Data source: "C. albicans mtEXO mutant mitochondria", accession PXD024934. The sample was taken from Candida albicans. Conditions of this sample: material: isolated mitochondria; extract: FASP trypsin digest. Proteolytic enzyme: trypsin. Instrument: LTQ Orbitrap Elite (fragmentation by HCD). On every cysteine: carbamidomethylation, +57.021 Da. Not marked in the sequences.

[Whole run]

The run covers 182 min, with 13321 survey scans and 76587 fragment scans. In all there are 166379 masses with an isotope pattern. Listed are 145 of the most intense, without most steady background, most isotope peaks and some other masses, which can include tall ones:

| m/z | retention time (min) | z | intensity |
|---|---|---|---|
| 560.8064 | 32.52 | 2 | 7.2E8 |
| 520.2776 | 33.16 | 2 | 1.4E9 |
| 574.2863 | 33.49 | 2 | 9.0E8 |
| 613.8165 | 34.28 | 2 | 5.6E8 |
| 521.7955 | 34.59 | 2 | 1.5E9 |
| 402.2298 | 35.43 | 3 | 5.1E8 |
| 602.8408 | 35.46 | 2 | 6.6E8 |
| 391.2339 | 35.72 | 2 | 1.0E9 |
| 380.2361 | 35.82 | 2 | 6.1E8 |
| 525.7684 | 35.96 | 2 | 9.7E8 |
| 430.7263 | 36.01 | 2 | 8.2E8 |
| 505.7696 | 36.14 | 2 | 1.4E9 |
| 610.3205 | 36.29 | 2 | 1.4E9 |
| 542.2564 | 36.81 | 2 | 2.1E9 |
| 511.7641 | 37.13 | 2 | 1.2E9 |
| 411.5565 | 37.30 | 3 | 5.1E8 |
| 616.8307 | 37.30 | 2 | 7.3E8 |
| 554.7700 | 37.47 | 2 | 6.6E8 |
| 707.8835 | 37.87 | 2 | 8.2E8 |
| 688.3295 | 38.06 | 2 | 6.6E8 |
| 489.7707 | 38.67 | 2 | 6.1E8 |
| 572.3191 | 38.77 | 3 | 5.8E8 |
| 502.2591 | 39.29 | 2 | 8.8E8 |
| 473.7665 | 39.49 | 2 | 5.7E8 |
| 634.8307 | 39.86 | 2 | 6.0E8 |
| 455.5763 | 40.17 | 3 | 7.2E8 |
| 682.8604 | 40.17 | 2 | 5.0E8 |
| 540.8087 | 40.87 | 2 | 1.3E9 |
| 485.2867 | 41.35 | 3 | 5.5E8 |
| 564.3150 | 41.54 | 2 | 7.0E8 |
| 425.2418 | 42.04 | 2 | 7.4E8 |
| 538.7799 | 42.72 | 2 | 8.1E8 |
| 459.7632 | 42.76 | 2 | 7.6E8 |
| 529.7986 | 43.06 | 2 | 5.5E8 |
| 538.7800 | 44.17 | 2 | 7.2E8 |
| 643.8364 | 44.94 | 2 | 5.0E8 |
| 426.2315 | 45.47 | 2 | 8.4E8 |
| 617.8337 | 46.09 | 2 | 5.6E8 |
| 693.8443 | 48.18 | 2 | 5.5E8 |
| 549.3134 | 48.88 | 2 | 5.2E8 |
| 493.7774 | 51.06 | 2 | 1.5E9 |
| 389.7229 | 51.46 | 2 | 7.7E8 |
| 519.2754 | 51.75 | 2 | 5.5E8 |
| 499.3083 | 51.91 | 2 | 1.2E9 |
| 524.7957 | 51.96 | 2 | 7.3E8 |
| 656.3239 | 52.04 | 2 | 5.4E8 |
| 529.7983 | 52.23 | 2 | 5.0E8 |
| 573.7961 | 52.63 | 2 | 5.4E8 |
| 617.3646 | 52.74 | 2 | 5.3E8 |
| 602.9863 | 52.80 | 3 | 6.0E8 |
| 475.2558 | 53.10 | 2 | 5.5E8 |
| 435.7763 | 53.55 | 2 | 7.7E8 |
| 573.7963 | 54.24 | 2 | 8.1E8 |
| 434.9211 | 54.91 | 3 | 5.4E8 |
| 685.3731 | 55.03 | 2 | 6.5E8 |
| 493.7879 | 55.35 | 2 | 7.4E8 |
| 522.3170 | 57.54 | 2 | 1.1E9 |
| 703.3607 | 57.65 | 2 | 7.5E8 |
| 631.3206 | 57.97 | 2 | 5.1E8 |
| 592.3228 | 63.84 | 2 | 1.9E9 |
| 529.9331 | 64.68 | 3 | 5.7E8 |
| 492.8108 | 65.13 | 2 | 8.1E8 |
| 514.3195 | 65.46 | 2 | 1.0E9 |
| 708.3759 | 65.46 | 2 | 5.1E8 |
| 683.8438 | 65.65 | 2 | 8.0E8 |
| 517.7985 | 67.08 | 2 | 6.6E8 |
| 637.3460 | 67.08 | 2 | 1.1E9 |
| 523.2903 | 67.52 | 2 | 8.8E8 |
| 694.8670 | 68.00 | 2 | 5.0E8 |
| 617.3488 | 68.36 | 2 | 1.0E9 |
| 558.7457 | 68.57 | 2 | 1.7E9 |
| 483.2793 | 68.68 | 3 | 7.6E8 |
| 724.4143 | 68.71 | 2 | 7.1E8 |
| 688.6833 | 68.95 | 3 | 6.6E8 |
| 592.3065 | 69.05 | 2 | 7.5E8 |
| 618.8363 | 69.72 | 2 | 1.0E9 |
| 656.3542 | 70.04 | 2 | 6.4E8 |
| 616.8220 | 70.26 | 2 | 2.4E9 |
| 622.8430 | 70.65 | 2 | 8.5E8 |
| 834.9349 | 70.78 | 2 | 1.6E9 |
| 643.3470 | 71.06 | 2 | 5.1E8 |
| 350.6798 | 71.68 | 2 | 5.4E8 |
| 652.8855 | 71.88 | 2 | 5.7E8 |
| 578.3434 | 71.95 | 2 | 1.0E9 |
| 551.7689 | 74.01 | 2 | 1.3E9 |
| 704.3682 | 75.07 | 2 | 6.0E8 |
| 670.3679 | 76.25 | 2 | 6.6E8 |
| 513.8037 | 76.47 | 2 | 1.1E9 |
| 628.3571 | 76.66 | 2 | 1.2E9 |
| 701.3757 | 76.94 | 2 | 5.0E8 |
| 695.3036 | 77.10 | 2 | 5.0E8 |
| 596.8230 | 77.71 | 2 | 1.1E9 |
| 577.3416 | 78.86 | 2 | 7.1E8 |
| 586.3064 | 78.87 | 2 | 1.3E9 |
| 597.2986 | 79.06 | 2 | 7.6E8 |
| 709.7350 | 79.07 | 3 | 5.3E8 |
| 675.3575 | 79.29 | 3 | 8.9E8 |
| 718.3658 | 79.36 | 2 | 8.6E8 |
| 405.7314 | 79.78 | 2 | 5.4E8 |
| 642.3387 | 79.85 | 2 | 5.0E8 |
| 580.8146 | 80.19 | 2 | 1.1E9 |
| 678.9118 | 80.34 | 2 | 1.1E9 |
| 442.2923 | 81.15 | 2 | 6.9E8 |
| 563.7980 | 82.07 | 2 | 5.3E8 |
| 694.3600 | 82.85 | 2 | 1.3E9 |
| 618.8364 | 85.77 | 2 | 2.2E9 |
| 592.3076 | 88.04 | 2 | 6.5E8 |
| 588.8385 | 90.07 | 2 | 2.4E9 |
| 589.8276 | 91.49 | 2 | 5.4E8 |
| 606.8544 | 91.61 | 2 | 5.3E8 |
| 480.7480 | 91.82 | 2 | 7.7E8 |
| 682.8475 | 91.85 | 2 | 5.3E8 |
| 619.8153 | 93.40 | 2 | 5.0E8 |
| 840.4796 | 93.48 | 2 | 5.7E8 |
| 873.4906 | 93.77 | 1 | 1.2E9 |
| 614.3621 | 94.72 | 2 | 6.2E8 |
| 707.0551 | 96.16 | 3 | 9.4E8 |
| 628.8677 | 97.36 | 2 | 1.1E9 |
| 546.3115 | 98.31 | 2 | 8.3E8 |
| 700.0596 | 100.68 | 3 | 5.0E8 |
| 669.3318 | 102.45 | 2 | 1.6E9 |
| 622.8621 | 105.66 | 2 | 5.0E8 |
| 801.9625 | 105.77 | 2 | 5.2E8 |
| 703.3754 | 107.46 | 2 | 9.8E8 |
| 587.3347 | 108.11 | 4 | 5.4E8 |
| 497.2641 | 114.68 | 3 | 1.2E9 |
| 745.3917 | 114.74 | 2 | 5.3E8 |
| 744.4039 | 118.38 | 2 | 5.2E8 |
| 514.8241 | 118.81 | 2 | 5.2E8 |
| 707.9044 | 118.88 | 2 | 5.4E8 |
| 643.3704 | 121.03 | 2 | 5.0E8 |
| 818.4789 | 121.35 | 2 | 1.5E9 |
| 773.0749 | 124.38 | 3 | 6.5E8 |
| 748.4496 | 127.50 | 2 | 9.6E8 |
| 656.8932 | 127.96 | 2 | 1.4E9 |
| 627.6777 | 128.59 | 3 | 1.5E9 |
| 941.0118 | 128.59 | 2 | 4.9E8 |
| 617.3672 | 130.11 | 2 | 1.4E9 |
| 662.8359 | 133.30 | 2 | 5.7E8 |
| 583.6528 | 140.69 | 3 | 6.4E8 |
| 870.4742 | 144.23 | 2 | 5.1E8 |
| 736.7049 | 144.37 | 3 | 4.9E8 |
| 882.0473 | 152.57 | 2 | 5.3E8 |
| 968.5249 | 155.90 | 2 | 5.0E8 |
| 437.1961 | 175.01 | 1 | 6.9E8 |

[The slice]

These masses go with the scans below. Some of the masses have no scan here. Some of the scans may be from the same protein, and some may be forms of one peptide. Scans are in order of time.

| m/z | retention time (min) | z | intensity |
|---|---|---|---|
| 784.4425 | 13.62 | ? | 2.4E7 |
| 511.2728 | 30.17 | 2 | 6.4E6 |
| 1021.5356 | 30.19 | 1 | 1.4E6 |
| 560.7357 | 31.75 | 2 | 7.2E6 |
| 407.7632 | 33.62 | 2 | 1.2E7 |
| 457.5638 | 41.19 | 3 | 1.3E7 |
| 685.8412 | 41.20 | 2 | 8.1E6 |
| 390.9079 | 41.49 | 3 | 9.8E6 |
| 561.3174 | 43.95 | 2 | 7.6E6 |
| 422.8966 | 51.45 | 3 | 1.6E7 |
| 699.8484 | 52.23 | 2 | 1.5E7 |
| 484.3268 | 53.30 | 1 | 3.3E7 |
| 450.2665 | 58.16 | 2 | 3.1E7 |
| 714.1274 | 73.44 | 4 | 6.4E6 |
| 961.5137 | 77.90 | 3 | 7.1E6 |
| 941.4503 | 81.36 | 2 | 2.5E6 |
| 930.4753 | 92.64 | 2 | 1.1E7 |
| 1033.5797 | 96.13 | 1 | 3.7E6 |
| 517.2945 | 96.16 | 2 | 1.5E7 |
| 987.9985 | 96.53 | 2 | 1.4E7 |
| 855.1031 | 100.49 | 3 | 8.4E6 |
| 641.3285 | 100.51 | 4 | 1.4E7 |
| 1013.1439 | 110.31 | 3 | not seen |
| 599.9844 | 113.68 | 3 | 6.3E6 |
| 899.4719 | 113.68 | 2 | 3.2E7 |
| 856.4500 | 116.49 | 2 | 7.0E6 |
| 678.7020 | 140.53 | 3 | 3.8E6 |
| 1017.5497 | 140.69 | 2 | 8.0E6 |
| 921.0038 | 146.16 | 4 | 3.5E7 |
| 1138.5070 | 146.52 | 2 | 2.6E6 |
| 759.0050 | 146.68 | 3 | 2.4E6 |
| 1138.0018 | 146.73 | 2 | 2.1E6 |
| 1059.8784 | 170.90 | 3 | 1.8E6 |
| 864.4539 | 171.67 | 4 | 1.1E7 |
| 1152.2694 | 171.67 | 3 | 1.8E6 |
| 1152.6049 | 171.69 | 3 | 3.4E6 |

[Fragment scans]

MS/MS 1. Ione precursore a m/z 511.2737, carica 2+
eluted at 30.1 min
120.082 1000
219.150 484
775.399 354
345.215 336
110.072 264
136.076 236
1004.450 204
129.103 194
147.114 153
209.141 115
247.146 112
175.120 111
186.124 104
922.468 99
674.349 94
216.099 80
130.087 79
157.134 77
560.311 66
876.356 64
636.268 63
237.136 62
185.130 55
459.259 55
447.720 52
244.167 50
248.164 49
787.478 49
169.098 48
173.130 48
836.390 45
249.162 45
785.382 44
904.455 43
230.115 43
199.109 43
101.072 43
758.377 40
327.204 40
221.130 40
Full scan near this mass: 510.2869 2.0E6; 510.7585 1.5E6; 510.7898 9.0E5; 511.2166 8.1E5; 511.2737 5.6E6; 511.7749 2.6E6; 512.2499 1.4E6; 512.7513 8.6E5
Matches:
1) VFTNTNPTK [99%]
Fragment matches: 147.11 = y1 | 248.16 = y2 | 345.22 = y3 | 459.26 = y4 | 560.31 = y5 | 674.35 = y6 | 775.40 = y7 | 922.47 = y8 | 247.15 = b2 | 129.10 = y1-18 | 130.09 = y1-17 | 327.20 = y3-18 | 221.13 = y4-18(2+) | 758.38 = y7-17 | 904.46 = y8-18 | 219.15 = a2 | 199.11 = int PT | 216.10 = int TN | 120.08 = F immonium

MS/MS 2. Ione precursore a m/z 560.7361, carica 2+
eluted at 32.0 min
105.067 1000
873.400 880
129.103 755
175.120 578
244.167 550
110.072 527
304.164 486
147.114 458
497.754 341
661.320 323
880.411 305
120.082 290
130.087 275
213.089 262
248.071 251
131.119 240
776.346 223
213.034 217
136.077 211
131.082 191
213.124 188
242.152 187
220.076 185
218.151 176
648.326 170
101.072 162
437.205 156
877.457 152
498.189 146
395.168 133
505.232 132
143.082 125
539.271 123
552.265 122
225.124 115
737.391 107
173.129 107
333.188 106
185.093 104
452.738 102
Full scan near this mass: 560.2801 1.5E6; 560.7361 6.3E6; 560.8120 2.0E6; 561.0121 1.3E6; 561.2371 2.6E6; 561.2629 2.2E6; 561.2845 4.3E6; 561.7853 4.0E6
Matches:
1) SCPDIEDER [99%]
Fragment matches: 175.12 = y1 | 304.16 = y2 | 661.32 = y5 | 776.35 = y6 | 873.40 = y7 | 437.21 = y7(2+) | 248.07 = b2 | 220.08 = a2

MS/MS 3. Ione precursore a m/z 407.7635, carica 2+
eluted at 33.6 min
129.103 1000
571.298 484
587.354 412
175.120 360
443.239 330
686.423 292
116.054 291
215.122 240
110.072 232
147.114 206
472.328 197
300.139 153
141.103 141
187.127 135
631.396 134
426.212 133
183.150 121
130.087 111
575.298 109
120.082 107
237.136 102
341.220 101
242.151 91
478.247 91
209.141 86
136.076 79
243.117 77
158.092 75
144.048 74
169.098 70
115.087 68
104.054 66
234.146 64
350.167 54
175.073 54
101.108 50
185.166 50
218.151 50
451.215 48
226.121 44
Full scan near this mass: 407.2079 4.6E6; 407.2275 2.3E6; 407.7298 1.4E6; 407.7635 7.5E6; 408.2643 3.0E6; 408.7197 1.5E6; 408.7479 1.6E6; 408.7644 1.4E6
Matches:
1) KVDLIAR [99%]
Fragment matches: 175.12 = y1 | 472.33 = y4 | 587.35 = y5 | 686.42 = y6 | 158.09 = y1-17 | 101.11 = a1

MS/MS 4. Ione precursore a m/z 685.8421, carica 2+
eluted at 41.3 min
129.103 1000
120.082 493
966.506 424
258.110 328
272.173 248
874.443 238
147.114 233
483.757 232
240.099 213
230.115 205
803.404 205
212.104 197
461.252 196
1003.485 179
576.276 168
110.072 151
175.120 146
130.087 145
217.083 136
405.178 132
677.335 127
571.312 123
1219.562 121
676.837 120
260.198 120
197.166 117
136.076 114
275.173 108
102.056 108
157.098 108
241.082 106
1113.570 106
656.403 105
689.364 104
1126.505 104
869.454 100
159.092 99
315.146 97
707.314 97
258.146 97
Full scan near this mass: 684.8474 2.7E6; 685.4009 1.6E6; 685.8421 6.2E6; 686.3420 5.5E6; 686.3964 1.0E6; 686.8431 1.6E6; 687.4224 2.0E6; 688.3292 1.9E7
Matches:
1) QEFPNASHAELK [90%]
Fragment matches: 147.11 = y1 | 260.20 = y2 | 869.45 = y8 | 966.51 = y9 | 483.76 = y9(2+) | 1113.57 = y10 | 258.11 = b2 | 405.18 = b3 | 129.10 = y1-18 | 130.09 = y1-17 | 240.10 = b2-18 | 241.08 = b2-17 | 230.12 = a2 | 676.84 = p-18(2+) | 677.34 = p-17(2+) | 212.10 = int PN | 102.06 = E immonium | 110.07 = H immonium | 120.08 = F immonium

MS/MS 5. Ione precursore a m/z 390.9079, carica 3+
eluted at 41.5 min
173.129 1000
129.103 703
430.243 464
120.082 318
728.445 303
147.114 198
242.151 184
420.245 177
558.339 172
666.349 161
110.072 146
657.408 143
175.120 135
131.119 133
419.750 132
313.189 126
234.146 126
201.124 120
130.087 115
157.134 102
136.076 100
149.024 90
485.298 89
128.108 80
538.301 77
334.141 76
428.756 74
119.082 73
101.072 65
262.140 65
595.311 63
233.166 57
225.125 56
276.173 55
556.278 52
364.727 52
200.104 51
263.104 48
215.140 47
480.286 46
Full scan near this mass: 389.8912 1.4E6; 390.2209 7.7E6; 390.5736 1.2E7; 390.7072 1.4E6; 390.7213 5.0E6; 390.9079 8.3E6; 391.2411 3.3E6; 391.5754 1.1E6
Matches:
1) SIIQAVKPTGR isolated at M+1 [99%]
Fragment matches: 175.12 = y1 | 430.24 = y4 | 558.34 = y5 | 657.41 = y6 | 728.45 = y7 | 364.73 = y7(2+) | 428.76 = y8(2+) | 485.30 = y9(2+) | 201.12 = b2 | 419.75 = y8-18(2+) | 420.25 = y8-17(2+) | 173.13 = a2 | 200.10 = int QA | 242.15 = int IQ | 313.19 = int IQA | 101.07 = Q immonium

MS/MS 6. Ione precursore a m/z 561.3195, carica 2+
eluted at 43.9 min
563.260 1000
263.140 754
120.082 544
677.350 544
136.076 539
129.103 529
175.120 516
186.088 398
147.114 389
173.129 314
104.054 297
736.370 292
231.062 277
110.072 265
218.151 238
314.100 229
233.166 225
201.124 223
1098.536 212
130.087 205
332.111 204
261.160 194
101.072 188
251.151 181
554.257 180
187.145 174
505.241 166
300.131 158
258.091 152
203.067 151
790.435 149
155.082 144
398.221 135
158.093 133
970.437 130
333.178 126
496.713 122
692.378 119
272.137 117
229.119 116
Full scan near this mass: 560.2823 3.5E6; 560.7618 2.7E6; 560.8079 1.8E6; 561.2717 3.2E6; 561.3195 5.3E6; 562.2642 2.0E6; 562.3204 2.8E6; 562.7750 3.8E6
Matches:
1) LFAISKDEAK [80%]
2) none of these [20%]
Fragment matches: 147.11 = y1 | 218.15 = y2 | 677.35 = y6 | 790.44 = y7 | 261.16 = b2 | 129.10 = y1-18 | 130.09 = y1-17 | 201.12 = y2-17 | 233.17 = a2 | 120.08 = F immonium

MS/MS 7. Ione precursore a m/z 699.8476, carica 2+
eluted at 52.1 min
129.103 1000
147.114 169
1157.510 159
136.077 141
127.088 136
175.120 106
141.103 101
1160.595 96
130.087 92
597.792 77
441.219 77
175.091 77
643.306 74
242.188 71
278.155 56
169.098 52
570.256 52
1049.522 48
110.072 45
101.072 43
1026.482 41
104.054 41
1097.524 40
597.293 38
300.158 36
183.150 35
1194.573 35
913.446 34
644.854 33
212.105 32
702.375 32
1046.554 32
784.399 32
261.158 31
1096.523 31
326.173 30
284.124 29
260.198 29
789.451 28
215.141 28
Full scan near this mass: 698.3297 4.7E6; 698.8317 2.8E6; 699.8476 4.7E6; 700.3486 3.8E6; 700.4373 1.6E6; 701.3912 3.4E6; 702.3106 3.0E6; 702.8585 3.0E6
Matches:
1) LKDEETLEYMK [99%]
Fragment matches: 147.11 = y1 | 278.16 = y2 | 441.22 = y3 | 784.40 = y6 | 913.45 = y7 | 1157.51 = y9 | 643.31 = y10(2+) | 242.19 = b2 | 129.10 = y1-18 | 130.09 = y1-17 | 597.29 = b5-18 | 104.05 = M immonium | 136.08 = Y immonium

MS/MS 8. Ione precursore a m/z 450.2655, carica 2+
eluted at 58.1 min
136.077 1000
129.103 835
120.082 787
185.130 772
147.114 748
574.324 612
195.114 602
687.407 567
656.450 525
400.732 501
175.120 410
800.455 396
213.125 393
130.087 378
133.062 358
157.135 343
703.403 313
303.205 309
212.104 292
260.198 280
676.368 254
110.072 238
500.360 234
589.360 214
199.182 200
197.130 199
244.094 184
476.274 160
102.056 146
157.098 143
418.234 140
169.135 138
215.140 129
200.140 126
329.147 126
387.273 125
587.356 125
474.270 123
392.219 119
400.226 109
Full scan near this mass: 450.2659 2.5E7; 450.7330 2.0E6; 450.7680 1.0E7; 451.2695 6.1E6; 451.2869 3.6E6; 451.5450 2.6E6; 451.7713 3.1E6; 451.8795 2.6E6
Matches:
1) VPNLSEIK [99%]
Fragment matches: 147.11 = y1 | 260.20 = y2 | 476.27 = y4 | 589.36 = y5 | 703.40 = y6 | 800.46 = y7 | 400.73 = y7(2+) | 197.13 = b2 | 129.10 = y1-18 | 130.09 = y1-17 | 392.22 = y7-17(2+) | 169.14 = a2 | 102.06 = E immonium

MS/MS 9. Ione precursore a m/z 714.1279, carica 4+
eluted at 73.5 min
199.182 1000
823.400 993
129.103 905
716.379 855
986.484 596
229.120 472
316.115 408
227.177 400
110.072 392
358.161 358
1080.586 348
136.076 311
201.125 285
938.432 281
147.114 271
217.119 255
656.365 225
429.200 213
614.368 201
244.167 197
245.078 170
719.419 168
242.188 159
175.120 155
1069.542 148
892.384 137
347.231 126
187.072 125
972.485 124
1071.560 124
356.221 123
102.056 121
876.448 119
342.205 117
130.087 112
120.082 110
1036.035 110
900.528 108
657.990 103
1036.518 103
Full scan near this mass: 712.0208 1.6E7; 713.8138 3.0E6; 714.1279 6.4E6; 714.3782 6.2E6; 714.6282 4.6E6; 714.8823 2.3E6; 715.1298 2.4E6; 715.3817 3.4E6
Matches:
1) IIDAEIKVPGEEDGAVHPNSQGHISIK [90%]
Fragment matches: 147.11 = y1 | 347.23 = y3 | 1080.59 = y10 | 986.48 = y19(2+) | 657.99 = y19(3+) | 876.45 = y25(3+) | 227.18 = b2 | 342.21 = b3 | 1036.52 = b20(2+) | 129.10 = y1-18 | 130.09 = y1-17 | 242.19 = y2-18 | 199.18 = a2 | 316.12 = int DAE | 429.20 = int IDAE | 102.06 = E immonium | 110.07 = H immonium

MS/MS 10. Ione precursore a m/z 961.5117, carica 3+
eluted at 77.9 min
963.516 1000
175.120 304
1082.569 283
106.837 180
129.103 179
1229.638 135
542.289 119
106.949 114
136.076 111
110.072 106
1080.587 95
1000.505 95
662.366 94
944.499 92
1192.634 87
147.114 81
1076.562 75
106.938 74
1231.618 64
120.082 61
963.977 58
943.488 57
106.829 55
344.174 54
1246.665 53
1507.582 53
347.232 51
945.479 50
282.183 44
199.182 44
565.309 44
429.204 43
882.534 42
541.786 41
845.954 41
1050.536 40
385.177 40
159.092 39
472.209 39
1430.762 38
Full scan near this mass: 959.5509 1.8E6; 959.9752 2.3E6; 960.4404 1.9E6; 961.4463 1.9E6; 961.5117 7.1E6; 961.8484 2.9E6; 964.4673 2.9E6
Matches:
1) IIDAEIKVPGEEDGVVHPNSQGHISIK isolated at M+1 [60%]
2) none of these [40%]
Fragment matches: 147.11 = y1 | 347.23 = y3 | 1080.59 = y10 | 1000.51 = y19(2+) | 542.29 = b5 | 882.53 = b8 | 1050.54 = b20(2+) | 129.10 = y1-18 | 199.18 = a2 | 110.07 = H immonium

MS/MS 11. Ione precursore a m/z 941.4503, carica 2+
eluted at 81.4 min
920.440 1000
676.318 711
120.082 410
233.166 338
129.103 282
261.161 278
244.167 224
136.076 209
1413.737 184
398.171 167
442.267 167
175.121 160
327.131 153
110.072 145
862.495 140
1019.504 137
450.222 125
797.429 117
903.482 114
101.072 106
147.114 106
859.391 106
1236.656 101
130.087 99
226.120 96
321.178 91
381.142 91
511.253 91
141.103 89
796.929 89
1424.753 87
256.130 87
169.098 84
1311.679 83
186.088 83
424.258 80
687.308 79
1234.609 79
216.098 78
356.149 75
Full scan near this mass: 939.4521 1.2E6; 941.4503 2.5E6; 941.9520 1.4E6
Matches:
1) FLANSDSQVPFPEESSK [99%]
Fragment matches: 147.11 = y1 | 321.18 = y3 | 450.22 = y4 | 676.32 = y6 | 920.44 = y8 | 1019.50 = y9 | 1234.61 = y11 | 261.16 = b2 | 129.10 = y1-18 | 130.09 = y1-17 | 233.17 = a2 | 186.09 = int AN | 216.10 = int SQ | 356.15 = int PEE | 101.07 = Q immonium | 120.08 = F immonium

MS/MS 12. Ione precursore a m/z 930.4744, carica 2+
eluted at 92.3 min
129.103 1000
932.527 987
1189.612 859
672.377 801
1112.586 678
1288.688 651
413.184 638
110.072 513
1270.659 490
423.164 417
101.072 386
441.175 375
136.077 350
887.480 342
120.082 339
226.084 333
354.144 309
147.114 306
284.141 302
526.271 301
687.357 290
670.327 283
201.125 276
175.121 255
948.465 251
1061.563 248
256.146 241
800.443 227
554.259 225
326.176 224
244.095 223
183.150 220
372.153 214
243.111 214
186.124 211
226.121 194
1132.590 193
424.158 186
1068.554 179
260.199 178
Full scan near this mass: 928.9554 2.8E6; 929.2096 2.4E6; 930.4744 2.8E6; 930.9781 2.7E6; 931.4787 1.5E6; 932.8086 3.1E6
Matches:
1) ENQSIVGAIQENSETLK [99%]
Fragment matches: 147.11 = y1 | 260.20 = y2 | 948.47 = y8 | 1061.56 = y9 | 1132.59 = y10 | 1189.61 = y11 | 1288.69 = y12 | 244.10 = b2 | 372.15 = b3 | 129.10 = y1-18 | 1270.66 = y12-18 | 226.08 = b2-18 | 354.14 = b3-18 | 441.18 = b4-18 | 554.26 = b5-18 | 101.07 = Q immonium

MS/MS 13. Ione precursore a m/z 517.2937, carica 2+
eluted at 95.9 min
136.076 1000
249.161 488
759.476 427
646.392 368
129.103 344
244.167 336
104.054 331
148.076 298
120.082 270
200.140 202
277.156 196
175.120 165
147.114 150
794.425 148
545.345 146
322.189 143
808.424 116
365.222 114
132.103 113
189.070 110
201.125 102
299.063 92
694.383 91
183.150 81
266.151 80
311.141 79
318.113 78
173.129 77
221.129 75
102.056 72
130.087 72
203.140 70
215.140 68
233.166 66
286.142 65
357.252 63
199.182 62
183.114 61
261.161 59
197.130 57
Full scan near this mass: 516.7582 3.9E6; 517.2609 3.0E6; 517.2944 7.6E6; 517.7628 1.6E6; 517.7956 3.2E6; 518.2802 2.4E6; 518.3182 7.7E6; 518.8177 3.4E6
Matches:
1) MGEVIFLPK [99%]
Fragment matches: 147.11 = y1 | 244.17 = y2 | 357.25 = y3 | 189.07 = b2 | 318.11 = b3 | 129.10 = y1-18 | 130.09 = y1-17 | 286.14 = int GEV | 102.06 = E immonium | 104.05 = M immonium | 120.08 = F immonium

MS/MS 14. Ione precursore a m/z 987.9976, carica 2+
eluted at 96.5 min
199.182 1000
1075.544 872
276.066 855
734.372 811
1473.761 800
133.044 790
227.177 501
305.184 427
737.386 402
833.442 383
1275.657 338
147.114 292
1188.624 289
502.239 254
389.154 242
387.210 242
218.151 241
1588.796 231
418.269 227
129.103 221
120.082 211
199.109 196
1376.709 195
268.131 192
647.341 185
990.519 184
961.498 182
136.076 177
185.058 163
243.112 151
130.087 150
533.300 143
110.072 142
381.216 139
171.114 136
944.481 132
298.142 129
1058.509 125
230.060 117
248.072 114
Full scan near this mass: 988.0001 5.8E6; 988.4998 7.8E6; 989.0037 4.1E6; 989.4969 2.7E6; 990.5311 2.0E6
Matches:
1) LLCDPTSINQVSNDLSAK [99%]
Fragment matches: 147.11 = y1 | 218.15 = y2 | 305.18 = y3 | 418.27 = y4 | 533.30 = y5 | 647.34 = y6 | 734.37 = y7 | 833.44 = y8 | 961.50 = y9 | 1075.54 = y10 | 1188.62 = y11 | 1275.66 = y12 | 1376.71 = y13 | 1473.76 = y14 | 737.39 = y14(2+) | 1588.80 = y15 | 227.18 = b2 | 387.21 = b3 | 502.24 = b4 | 129.10 = y1-18 | 130.09 = y1-17 | 944.48 = y9-17 | 1058.51 = y10-17 | 199.18 = a2 | 171.11 = int PT-28 | 199.11 = int PT | 243.11 = int NQ | 248.07 = int CD-28 | 276.07 = int CD | 389.15 = int LCD | 133.04 = C(cam) immonium

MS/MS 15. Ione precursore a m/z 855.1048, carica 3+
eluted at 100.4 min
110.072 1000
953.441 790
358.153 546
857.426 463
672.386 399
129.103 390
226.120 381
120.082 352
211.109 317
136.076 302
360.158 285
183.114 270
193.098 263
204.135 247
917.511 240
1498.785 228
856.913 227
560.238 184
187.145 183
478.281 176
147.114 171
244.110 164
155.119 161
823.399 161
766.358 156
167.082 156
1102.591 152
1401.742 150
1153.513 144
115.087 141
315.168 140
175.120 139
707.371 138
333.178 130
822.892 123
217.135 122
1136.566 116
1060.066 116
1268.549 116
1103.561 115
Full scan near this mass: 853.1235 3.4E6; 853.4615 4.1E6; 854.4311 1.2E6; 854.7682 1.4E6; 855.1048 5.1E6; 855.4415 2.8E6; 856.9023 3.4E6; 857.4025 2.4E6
Matches:
1) YGHPDGEQPATHGIALPQFLVEGK isolated at M+2 [90%]
Fragment matches: 147.11 = y1 | 204.14 = y2 | 333.18 = y3 | 917.51 = y8 | 1102.59 = y21(2+) | 358.15 = b3 | 1153.51 = b11 | 766.36 = b15(2+) | 822.89 = b16(2+) | 129.10 = y1-18 | 315.17 = y3-18 | 193.10 = a2 | 110.07 = H immonium | 120.08 = F immonium | 136.08 = Y immonium | 823.40 = b16(2+) 13C

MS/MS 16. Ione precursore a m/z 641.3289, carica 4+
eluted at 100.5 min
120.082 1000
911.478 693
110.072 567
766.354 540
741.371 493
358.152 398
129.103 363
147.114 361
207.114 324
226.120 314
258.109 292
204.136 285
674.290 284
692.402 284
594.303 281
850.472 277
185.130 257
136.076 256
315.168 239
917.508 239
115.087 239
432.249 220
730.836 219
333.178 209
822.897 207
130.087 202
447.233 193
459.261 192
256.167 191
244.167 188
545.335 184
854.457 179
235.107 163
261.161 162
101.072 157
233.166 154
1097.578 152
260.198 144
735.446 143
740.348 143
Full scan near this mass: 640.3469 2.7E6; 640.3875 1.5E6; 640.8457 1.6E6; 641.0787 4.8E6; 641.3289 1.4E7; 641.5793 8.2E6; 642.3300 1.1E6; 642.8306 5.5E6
Matches:
1) YGHPDGEQPATHGIALPQFLVEGK isolated at M+1 [90%]
Fragment matches: 147.11 = y1 | 204.14 = y2 | 333.18 = y3 | 432.25 = y4 | 545.34 = y5 | 692.40 = y6 | 917.51 = y8 | 459.26 = y8(2+) | 358.15 = b3 | 674.29 = b13(2+) | 730.84 = b14(2+) | 766.35 = b15(2+) | 822.90 = b16(2+) | 129.10 = y1-18 | 130.09 = y1-17 | 315.17 = y3-18 | 185.13 = int IA | 226.12 = int QP | 233.17 = int FL-28 | 258.11 = int EQ | 261.16 = int FL | 101.07 = Q immonium | 110.07 = H immonium | 120.08 = F immonium | 136.08 = Y immonium

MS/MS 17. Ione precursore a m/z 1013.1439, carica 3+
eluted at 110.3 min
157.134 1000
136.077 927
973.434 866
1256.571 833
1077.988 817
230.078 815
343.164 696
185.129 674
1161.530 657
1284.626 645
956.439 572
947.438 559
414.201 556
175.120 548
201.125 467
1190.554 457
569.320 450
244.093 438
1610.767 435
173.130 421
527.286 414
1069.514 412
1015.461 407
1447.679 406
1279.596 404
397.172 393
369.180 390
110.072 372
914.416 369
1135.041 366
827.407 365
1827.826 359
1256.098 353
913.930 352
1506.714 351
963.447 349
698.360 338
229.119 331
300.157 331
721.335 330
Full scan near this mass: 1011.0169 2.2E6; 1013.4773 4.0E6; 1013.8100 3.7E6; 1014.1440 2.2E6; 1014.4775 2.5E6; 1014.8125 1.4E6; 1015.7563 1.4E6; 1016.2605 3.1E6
Matches:
1) ALDNLDQINDVTDYYTNIEEEHKER [99%]
Fragment matches: 175.12 = y1 | 569.32 = y4 | 698.36 = y5 | 827.41 = y6 | 956.44 = y7 | 1284.63 = y10 | 1447.68 = y11 | 1610.77 = y12 | 913.93 = y14(2+) | 963.45 = y15(2+) | 1077.99 = y17(2+) | 185.13 = b2 | 300.16 = b3 | 414.20 = b4 | 527.29 = b5 | 397.17 = b4-17 | 157.13 = a2 | 173.13 = int VT-28 | 201.13 = int VT | 229.12 = int LD | 230.08 = int DN | 244.09 = int DQ | 343.16 = int LDN | 110.07 = H immonium | 136.08 = Y immonium

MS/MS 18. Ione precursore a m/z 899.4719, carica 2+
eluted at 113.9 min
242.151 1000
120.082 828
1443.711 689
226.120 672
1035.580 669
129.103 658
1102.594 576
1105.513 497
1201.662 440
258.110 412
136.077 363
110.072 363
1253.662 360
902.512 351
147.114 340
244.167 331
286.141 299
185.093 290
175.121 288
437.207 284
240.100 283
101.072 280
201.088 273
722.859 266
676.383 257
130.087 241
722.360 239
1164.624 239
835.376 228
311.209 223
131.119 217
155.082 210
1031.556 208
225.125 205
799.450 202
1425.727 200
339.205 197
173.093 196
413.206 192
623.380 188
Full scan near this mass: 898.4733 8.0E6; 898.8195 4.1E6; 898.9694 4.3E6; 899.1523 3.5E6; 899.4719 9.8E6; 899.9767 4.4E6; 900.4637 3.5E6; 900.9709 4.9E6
Matches:
1) IQLPGAIGNVGNYYYR [90%]
Fragment matches: 175.12 = y1 | 835.38 = y6 | 1105.51 = y9 | 1443.71 = y13 | 722.36 = y13(2+) | 242.15 = b2 | 225.13 = b2-17 | 226.12 = int PGA | 339.21 = int QLP | 101.07 = Q immonium | 136.08 = Y immonium | 722.86 = y13(2+) 13C

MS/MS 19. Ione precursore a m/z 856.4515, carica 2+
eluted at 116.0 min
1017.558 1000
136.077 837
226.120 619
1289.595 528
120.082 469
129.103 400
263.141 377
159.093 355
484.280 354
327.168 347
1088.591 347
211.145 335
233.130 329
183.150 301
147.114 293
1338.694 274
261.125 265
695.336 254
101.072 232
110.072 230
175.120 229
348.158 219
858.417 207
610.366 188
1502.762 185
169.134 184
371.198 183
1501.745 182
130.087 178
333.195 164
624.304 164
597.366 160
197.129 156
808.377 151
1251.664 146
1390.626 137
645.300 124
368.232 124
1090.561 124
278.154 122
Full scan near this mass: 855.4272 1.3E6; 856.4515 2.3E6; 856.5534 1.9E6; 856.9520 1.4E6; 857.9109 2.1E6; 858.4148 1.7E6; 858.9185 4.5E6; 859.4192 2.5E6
Matches:
1) LPYSYAPYFPQPIR [99%]
Fragment matches: 175.12 = y1 | 610.37 = y5 | 1017.56 = y8 | 1088.59 = y9 | 1251.66 = y10 | 1338.69 = y11 | 1501.75 = y12 | 211.15 = b2 | 624.30 = b5 | 695.34 = b6 | 368.23 = y3-17 | 183.15 = a2 | 226.12 = int PQ | 233.13 = int PY-28 | 261.13 = int PY | 348.16 = int PYS | 101.07 = Q immonium | 120.08 = F immonium | 136.08 = Y immonium

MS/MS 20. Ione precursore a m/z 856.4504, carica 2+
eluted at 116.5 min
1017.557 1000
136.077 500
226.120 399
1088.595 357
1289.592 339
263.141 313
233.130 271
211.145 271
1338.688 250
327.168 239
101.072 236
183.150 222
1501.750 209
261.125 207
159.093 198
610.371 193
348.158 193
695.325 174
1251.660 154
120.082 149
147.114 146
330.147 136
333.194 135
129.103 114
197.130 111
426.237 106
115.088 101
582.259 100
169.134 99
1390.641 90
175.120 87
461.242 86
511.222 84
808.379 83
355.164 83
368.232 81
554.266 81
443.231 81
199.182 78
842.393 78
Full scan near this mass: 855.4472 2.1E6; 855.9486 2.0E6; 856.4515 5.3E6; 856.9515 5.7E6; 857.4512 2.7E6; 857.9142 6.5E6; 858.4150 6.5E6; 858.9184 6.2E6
Same precursor as scan 19. Shared peaks include that scan's b2, y1, y5, y8, y9, y10, y11 and y12.
Matches:
1) LPYSYAPYFPQPIR [99%]
Fragment matches: 175.12 = y1 | 610.37 = y5 | 1017.56 = y8 | 1088.60 = y9 | 1251.66 = y10 | 1338.69 = y11 | 1501.75 = y12 | 211.15 = b2 | 461.24 = b4 | 368.23 = y3-17 | 443.23 = b4-18 | 183.15 = a2 | 226.12 = int PQ | 233.13 = int PY-28 | 261.13 = int PY | 330.15 = int PYS-18 | 348.16 = int PYS | 511.22 = int PYSY | 582.26 = int PYSYA | 101.07 = Q immonium | 120.08 = F immonium | 136.08 = Y immonium

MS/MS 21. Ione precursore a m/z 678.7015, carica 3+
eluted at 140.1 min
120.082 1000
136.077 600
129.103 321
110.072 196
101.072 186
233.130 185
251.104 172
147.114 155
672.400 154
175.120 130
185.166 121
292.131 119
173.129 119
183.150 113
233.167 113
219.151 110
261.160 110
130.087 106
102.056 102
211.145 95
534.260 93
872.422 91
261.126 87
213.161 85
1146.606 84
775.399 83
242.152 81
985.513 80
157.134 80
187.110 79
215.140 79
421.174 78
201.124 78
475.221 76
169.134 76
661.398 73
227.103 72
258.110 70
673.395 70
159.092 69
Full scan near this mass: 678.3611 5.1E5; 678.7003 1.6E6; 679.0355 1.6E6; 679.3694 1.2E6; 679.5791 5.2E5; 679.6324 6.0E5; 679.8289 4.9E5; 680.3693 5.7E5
Matches:
1) YQELLQLPYVDPEIVSK [90%]
Fragment matches: 147.11 = y1 | 672.40 = y6 | 1146.61 = y10 | 292.13 = b2 | 421.17 = b3 | 534.26 = b4 | 775.40 = b6 | 129.10 = y1-18 | 130.09 = y1-17 | 215.14 = y4-17(2+) | 475.22 = int PYVD | 101.07 = Q immonium | 102.06 = E immonium | 136.08 = Y immonium

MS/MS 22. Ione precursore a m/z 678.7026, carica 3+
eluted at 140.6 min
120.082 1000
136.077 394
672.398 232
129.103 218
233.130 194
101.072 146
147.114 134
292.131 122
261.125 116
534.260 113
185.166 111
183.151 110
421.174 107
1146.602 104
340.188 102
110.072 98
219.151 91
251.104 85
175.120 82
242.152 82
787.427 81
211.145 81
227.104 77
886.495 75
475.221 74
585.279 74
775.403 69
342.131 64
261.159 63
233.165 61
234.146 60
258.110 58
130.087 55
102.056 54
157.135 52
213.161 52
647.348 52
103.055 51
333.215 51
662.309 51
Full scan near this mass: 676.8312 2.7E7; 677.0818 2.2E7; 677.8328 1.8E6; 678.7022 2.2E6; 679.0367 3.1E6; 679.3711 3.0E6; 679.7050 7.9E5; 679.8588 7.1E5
Same precursor as scan 21. Shared peaks include scan 21's b2, b3, b4, b6, y1, y6 and y10.
Matches:
1) YQELLQLPYVDPEIVSK [99%]
Fragment matches: 147.11 = y1 | 234.15 = y2 | 333.22 = y3 | 672.40 = y6 | 787.43 = y7 | 886.50 = y8 | 1146.60 = y10 | 292.13 = b2 | 421.17 = b3 | 534.26 = b4 | 647.35 = b5 | 775.40 = b6 | 129.10 = y1-18 | 130.09 = y1-17 | 340.19 = int PEI | 342.13 = int DPE | 475.22 = int PYVD | 101.07 = Q immonium | 102.06 = E immonium | 136.08 = Y immonium

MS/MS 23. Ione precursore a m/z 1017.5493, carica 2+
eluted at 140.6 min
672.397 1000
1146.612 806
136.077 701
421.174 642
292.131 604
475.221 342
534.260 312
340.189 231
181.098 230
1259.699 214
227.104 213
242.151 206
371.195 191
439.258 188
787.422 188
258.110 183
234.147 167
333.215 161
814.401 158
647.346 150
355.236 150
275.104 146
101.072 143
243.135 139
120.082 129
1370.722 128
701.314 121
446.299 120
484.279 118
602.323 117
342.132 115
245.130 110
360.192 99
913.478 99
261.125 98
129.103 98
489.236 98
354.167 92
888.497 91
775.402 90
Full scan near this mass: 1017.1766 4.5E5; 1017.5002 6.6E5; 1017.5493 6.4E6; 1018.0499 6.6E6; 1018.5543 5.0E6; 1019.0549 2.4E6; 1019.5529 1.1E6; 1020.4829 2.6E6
Same neutral mass as scan 21, in a different charge state. Recurring here: that scan's b2, b3, b4, b6, y6 and y10.
Matches:
1) YQELLQLPYVDPEIVSK [99%]
Fragment matches: 234.15 = y2 | 333.22 = y3 | 446.30 = y4 | 672.40 = y6 | 787.42 = y7 | 1146.61 = y10 | 1259.70 = y11 | 292.13 = b2 | 421.17 = b3 | 534.26 = b4 | 647.35 = b5 | 775.40 = b6 | 888.50 = b7 | 129.10 = y1-18 | 1370.72 = y12-17 | 275.10 = b2-17 | 227.10 = int PE | 242.15 = int LQ | 243.14 = int EL | 258.11 = int QE | 261.13 = int PY | 340.19 = int PEI | 342.13 = int DPE | 355.24 = int LLQ | 360.19 = int PYV | 371.20 = int QEL | 439.26 = int PEIV | 475.22 = int PYVD | 484.28 = int QELL | 701.31 = int PYVDPE | 101.07 = Q immonium | 136.08 = Y immonium

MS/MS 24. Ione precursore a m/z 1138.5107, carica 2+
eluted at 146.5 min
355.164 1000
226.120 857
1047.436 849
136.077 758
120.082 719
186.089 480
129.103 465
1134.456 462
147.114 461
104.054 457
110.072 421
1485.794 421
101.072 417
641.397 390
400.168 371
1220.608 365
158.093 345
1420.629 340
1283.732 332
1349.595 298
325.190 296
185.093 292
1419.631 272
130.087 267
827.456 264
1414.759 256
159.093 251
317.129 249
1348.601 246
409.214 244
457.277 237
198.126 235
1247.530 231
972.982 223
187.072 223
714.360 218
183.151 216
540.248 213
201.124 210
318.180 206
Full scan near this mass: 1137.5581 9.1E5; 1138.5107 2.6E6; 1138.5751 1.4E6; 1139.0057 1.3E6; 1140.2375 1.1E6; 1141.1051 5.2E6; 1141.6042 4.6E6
Matches:
1) NAMTYFQATLSPCSYMFDK isolated at M+1 [98%]
Fragment matches: 147.11 = y1 | 409.21 = y3 | 540.25 = y4 | 1047.44 = y8 | 1134.46 = y9 | 1247.53 = y10 | 1348.60 = y11 | 1419.63 = y12 | 186.09 = b2 | 317.13 = b3 | 129.10 = y1-18 | 130.09 = y1-17 | 400.17 = b4-18 | 158.09 = a2 | 185.09 = int SP | 201.12 = int LS | 101.07 = Q immonium | 104.05 = M immonium | 120.08 = F immonium | 136.08 = Y immonium | 1349.60 = y11 13C | 1420.63 = y12 13C

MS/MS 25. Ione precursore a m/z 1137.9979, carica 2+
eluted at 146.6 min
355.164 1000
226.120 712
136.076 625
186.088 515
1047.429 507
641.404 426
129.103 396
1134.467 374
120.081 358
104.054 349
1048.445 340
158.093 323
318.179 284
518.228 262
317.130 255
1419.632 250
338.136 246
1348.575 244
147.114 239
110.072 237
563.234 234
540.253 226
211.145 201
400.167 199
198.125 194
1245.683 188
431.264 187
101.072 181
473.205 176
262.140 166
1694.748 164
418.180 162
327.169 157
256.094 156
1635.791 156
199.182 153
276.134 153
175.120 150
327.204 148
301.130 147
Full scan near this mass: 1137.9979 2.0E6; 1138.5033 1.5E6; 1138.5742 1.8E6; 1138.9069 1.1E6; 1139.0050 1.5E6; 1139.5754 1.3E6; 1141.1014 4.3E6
Matches:
1) NAMTYFQATLSPCSYMFDK [99%]
Fragment matches: 147.11 = y1 | 262.14 = y2 | 540.25 = y4 | 1047.43 = y8 | 1134.47 = y9 | 1419.63 = y12 | 1694.75 = y14 | 186.09 = b2 | 317.13 = b3 | 418.18 = b4 | 129.10 = y1-18 | 400.17 = b4-18 | 563.23 = b5-18 | 158.09 = a2 | 276.13 = int FQ | 101.07 = Q immonium | 104.05 = M immonium | 120.08 = F immonium | 136.08 = Y immonium

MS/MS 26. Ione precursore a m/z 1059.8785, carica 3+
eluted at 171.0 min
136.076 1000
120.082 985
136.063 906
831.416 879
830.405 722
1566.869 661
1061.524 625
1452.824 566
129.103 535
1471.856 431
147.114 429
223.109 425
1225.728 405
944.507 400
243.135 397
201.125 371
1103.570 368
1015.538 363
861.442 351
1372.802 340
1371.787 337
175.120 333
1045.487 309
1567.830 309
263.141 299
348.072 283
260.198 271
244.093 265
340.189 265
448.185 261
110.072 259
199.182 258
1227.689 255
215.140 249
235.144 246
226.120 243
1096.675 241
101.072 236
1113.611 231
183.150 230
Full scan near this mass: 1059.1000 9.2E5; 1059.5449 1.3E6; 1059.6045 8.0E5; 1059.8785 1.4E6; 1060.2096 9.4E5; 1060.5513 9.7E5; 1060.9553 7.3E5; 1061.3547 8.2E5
Matches:
1) LLEDSTNYVLENIDLNNLELSQEAWIK isolated at M+1 [55%]
2) none of these [45%]
Fragment matches: 147.11 = y1 | 260.20 = y2 | 861.44 = y7 | 1103.57 = y9 | 129.10 = y1-18 | 199.18 = a2 | 101.07 = Q immonium | 136.08 = Y immonium

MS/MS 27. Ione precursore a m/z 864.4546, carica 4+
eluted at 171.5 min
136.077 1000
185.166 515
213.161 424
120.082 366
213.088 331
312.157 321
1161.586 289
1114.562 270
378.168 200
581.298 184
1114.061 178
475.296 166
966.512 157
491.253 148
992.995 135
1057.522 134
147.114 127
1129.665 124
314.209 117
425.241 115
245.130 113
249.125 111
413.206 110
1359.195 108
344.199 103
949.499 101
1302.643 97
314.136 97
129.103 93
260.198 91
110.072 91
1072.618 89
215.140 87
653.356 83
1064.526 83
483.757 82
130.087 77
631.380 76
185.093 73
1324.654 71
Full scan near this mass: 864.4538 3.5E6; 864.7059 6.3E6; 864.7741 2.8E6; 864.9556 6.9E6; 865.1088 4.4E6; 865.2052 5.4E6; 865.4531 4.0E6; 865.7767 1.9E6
Compared with scan 4, the neutral mass is about 2084.12 Da heavier. Shared peaks include that scan's y1, y2, y9 and y9(2+).
Matches:
1) VITPDVILDYVLESEEIRQEFPNASHAELK [90%]
Fragment matches: 147.11 = y1 | 260.20 = y2 | 966.51 = y9 | 483.76 = y9(2+) | 993.00 = y17(2+) | 1057.52 = y18(2+) | 1114.06 = y19(2+) | 1302.64 = y22(2+) | 1359.20 = y23(2+) | 213.16 = b2 | 314.21 = b3 | 129.10 = y1-18 | 130.09 = y1-17 | 185.17 = a2 | 185.09 = int PD-28 | 213.09 = int PD | 215.14 = int IT | 245.13 = int FP | 312.16 = int PDV | 314.14 = int TPD | 378.17 = int DYV | 413.21 = int TPDV | 425.24 = int PDVI | 491.25 = int LDYV | 653.36 = int PDVILD | 110.07 = H immonium | 120.08 = F immonium | 136.08 = Y immonium | 1114.56 = y19(2+) 13C

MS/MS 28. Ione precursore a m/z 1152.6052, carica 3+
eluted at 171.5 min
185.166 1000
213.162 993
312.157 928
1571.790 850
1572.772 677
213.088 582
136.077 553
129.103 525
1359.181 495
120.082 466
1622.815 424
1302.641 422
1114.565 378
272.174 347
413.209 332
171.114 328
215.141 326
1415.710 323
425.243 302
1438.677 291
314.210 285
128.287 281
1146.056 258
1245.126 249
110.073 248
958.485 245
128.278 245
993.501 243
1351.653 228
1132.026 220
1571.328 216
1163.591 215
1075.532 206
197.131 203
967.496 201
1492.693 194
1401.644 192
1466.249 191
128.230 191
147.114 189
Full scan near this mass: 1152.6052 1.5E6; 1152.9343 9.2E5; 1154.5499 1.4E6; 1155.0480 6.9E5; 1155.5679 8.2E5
Matches:
1) VITPDVILDYVLESEEIRQEFPNASHAELK isolated at M+1 [90%]
Fragment matches: 147.11 = y1 | 1163.59 = y20(2+) | 1302.64 = y22(2+) | 1359.18 = y23(2+) | 1415.71 = y24(2+) | 1571.33 = y27(2+) | 213.16 = b2 | 314.21 = b3 | 129.10 = y1-18 | 1622.82 = y14-17 | 185.17 = a2 | 312.16 = int PDV | 425.24 = int PDVI | 110.07 = H immonium | 120.08 = F immonium | 136.08 = Y immonium

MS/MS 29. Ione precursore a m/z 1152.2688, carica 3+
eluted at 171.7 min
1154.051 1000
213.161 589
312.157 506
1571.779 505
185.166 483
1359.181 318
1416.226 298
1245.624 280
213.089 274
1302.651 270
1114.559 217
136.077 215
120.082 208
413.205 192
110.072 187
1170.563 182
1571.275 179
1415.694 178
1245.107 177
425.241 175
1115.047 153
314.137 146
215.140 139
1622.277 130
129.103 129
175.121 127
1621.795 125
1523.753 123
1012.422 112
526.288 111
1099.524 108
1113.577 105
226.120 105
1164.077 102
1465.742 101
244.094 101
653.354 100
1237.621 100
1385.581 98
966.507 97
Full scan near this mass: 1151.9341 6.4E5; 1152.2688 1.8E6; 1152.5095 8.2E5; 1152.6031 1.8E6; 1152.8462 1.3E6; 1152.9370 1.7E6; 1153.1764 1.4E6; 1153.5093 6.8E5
Same neutral mass as scan 27, in a different charge state and at about the same time. Shared peaks include that scan's b2, y9, y22(2+) and y23(2+).
Matches:
1) VITPDVILDYVLESEEIRQEFPNASHAELK [90%]
Fragment matches: 966.51 = y9 | 1113.58 = y10 | 1245.11 = y21(2+) | 1302.65 = y22(2+) | 1359.18 = y23(2+) | 1415.69 = y24(2+) | 1571.28 = y27(2+) | 1621.80 = y28(2+) | 213.16 = b2 | 526.29 = b5 | 129.10 = y1-18 | 185.17 = a2 | 312.16 = int PDV | 314.14 = int TPD | 413.21 = int TPDV | 425.24 = int PDVI | 653.35 = int PDVILD | 110.07 = H immonium | 120.08 = F immonium | 136.08 = Y immonium | 1571.78 = y27(2+) 13C

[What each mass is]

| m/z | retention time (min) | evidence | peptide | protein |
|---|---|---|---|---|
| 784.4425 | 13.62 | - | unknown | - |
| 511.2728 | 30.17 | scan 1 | VFTNTNPTK | SEC63 |
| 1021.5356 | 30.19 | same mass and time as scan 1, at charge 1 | VFTNTNPTK | SEC63 |
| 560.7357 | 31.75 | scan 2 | SCPDIEDER | SEC63 |
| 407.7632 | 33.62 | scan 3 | KVDLIAR | SEC63 |
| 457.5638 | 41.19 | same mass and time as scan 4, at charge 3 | QEFPNASHAELK | SEC63 |
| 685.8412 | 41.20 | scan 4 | QEFPNASHAELK | SEC63 |
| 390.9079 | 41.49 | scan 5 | SIIQAVKPTGR isolated at M+1 | SEC63 |
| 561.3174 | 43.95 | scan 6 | LFAISKDEAK (uncertain) | SEC63, if the peptide is right |
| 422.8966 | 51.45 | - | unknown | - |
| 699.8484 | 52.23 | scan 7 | LKDEETLEYMK | SEC63 |
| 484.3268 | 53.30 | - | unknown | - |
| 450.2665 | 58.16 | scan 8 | VPNLSEIK | SEC63 |
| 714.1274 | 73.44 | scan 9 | IIDAEIKVPGEEDGAVHPNSQGHISIK | a variant or close relative of SEC63 |
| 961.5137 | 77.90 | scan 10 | IIDAEIKVPGEEDGVVHPNSQGHISIK isolated at M+1 (uncertain) | SEC63, if the peptide is right |
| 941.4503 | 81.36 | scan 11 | FLANSDSQVPFPEESSK | Transcriptional regulatory protein (Q5AHJ1) |
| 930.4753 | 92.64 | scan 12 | ENQSIVGAIQENSETLK | SEC63 |
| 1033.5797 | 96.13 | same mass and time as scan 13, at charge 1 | MGEVIFLPK | Transcriptional regulatory protein (Q5AHJ1) |
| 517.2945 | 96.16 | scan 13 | MGEVIFLPK | Transcriptional regulatory protein (Q5AHJ1) |
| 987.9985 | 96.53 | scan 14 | LLCDPTSINQVSNDLSAK | Transcriptional regulatory protein (Q5AHJ1) |
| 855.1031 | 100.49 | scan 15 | YGHPDGEQPATHGIALPQFLVEGK isolated at M+2 | SEC63 |
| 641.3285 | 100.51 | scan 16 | YGHPDGEQPATHGIALPQFLVEGK isolated at M+1 | SEC63 |
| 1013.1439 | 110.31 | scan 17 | ALDNLDQINDVTDYYTNIEEEHKER | Transcriptional regulatory protein (Q5AHJ1) |
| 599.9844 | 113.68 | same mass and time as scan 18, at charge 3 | IQLPGAIGNVGNYYYR | SEC63 |
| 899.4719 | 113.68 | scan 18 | IQLPGAIGNVGNYYYR | SEC63 |
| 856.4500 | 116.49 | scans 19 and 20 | LPYSYAPYFPQPIR | SEC63 |
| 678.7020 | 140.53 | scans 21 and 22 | YQELLQLPYVDPEIVSK | SEC63 |
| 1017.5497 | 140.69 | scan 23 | YQELLQLPYVDPEIVSK | SEC63 |
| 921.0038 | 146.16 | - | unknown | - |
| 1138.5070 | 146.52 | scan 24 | NAMTYFQATLSPCSYMFDK isolated at M+1 | Transcriptional regulatory protein (Q5AHJ1) |
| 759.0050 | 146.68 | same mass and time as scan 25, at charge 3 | NAMTYFQATLSPCSYMFDK | Transcriptional regulatory protein (Q5AHJ1) |
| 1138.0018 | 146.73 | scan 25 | NAMTYFQATLSPCSYMFDK | Transcriptional regulatory protein (Q5AHJ1) |
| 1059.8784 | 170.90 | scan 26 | LLEDSTNYVLENIDLNNLELSQEAWIK isolated at M+1 (uncertain) | SEC63, if the peptide is right |
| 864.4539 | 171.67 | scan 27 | VITPDVILDYVLESEEIRQEFPNASHAELK | SEC63 |
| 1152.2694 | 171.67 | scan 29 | VITPDVILDYVLESEEIRQEFPNASHAELK | SEC63 |
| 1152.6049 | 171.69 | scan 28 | VITPDVILDYVLESEEIRQEFPNASHAELK isolated at M+1 | SEC63 |

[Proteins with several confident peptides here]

- Scans 1, 2, 3, 4, 5, 7, 8, 9, 12, 15, 16, 18, 19, 20, 21, 22, 23, 27, 28 and 29: 14 peptides of Protein-transporting protein (SEC63, A0A1D8PSM6) or of its close relatives. Scans 6, 10 and 26 may belong here too.
- Scans 11, 13, 14, 17, 24 and 25: 5 peptides of Transcriptional regulatory protein (CAALFM_C204160WA, Q5AHJ1). These scans cover residues 138-165, 206-223, 234-250 and 255-279 of its 285 residues.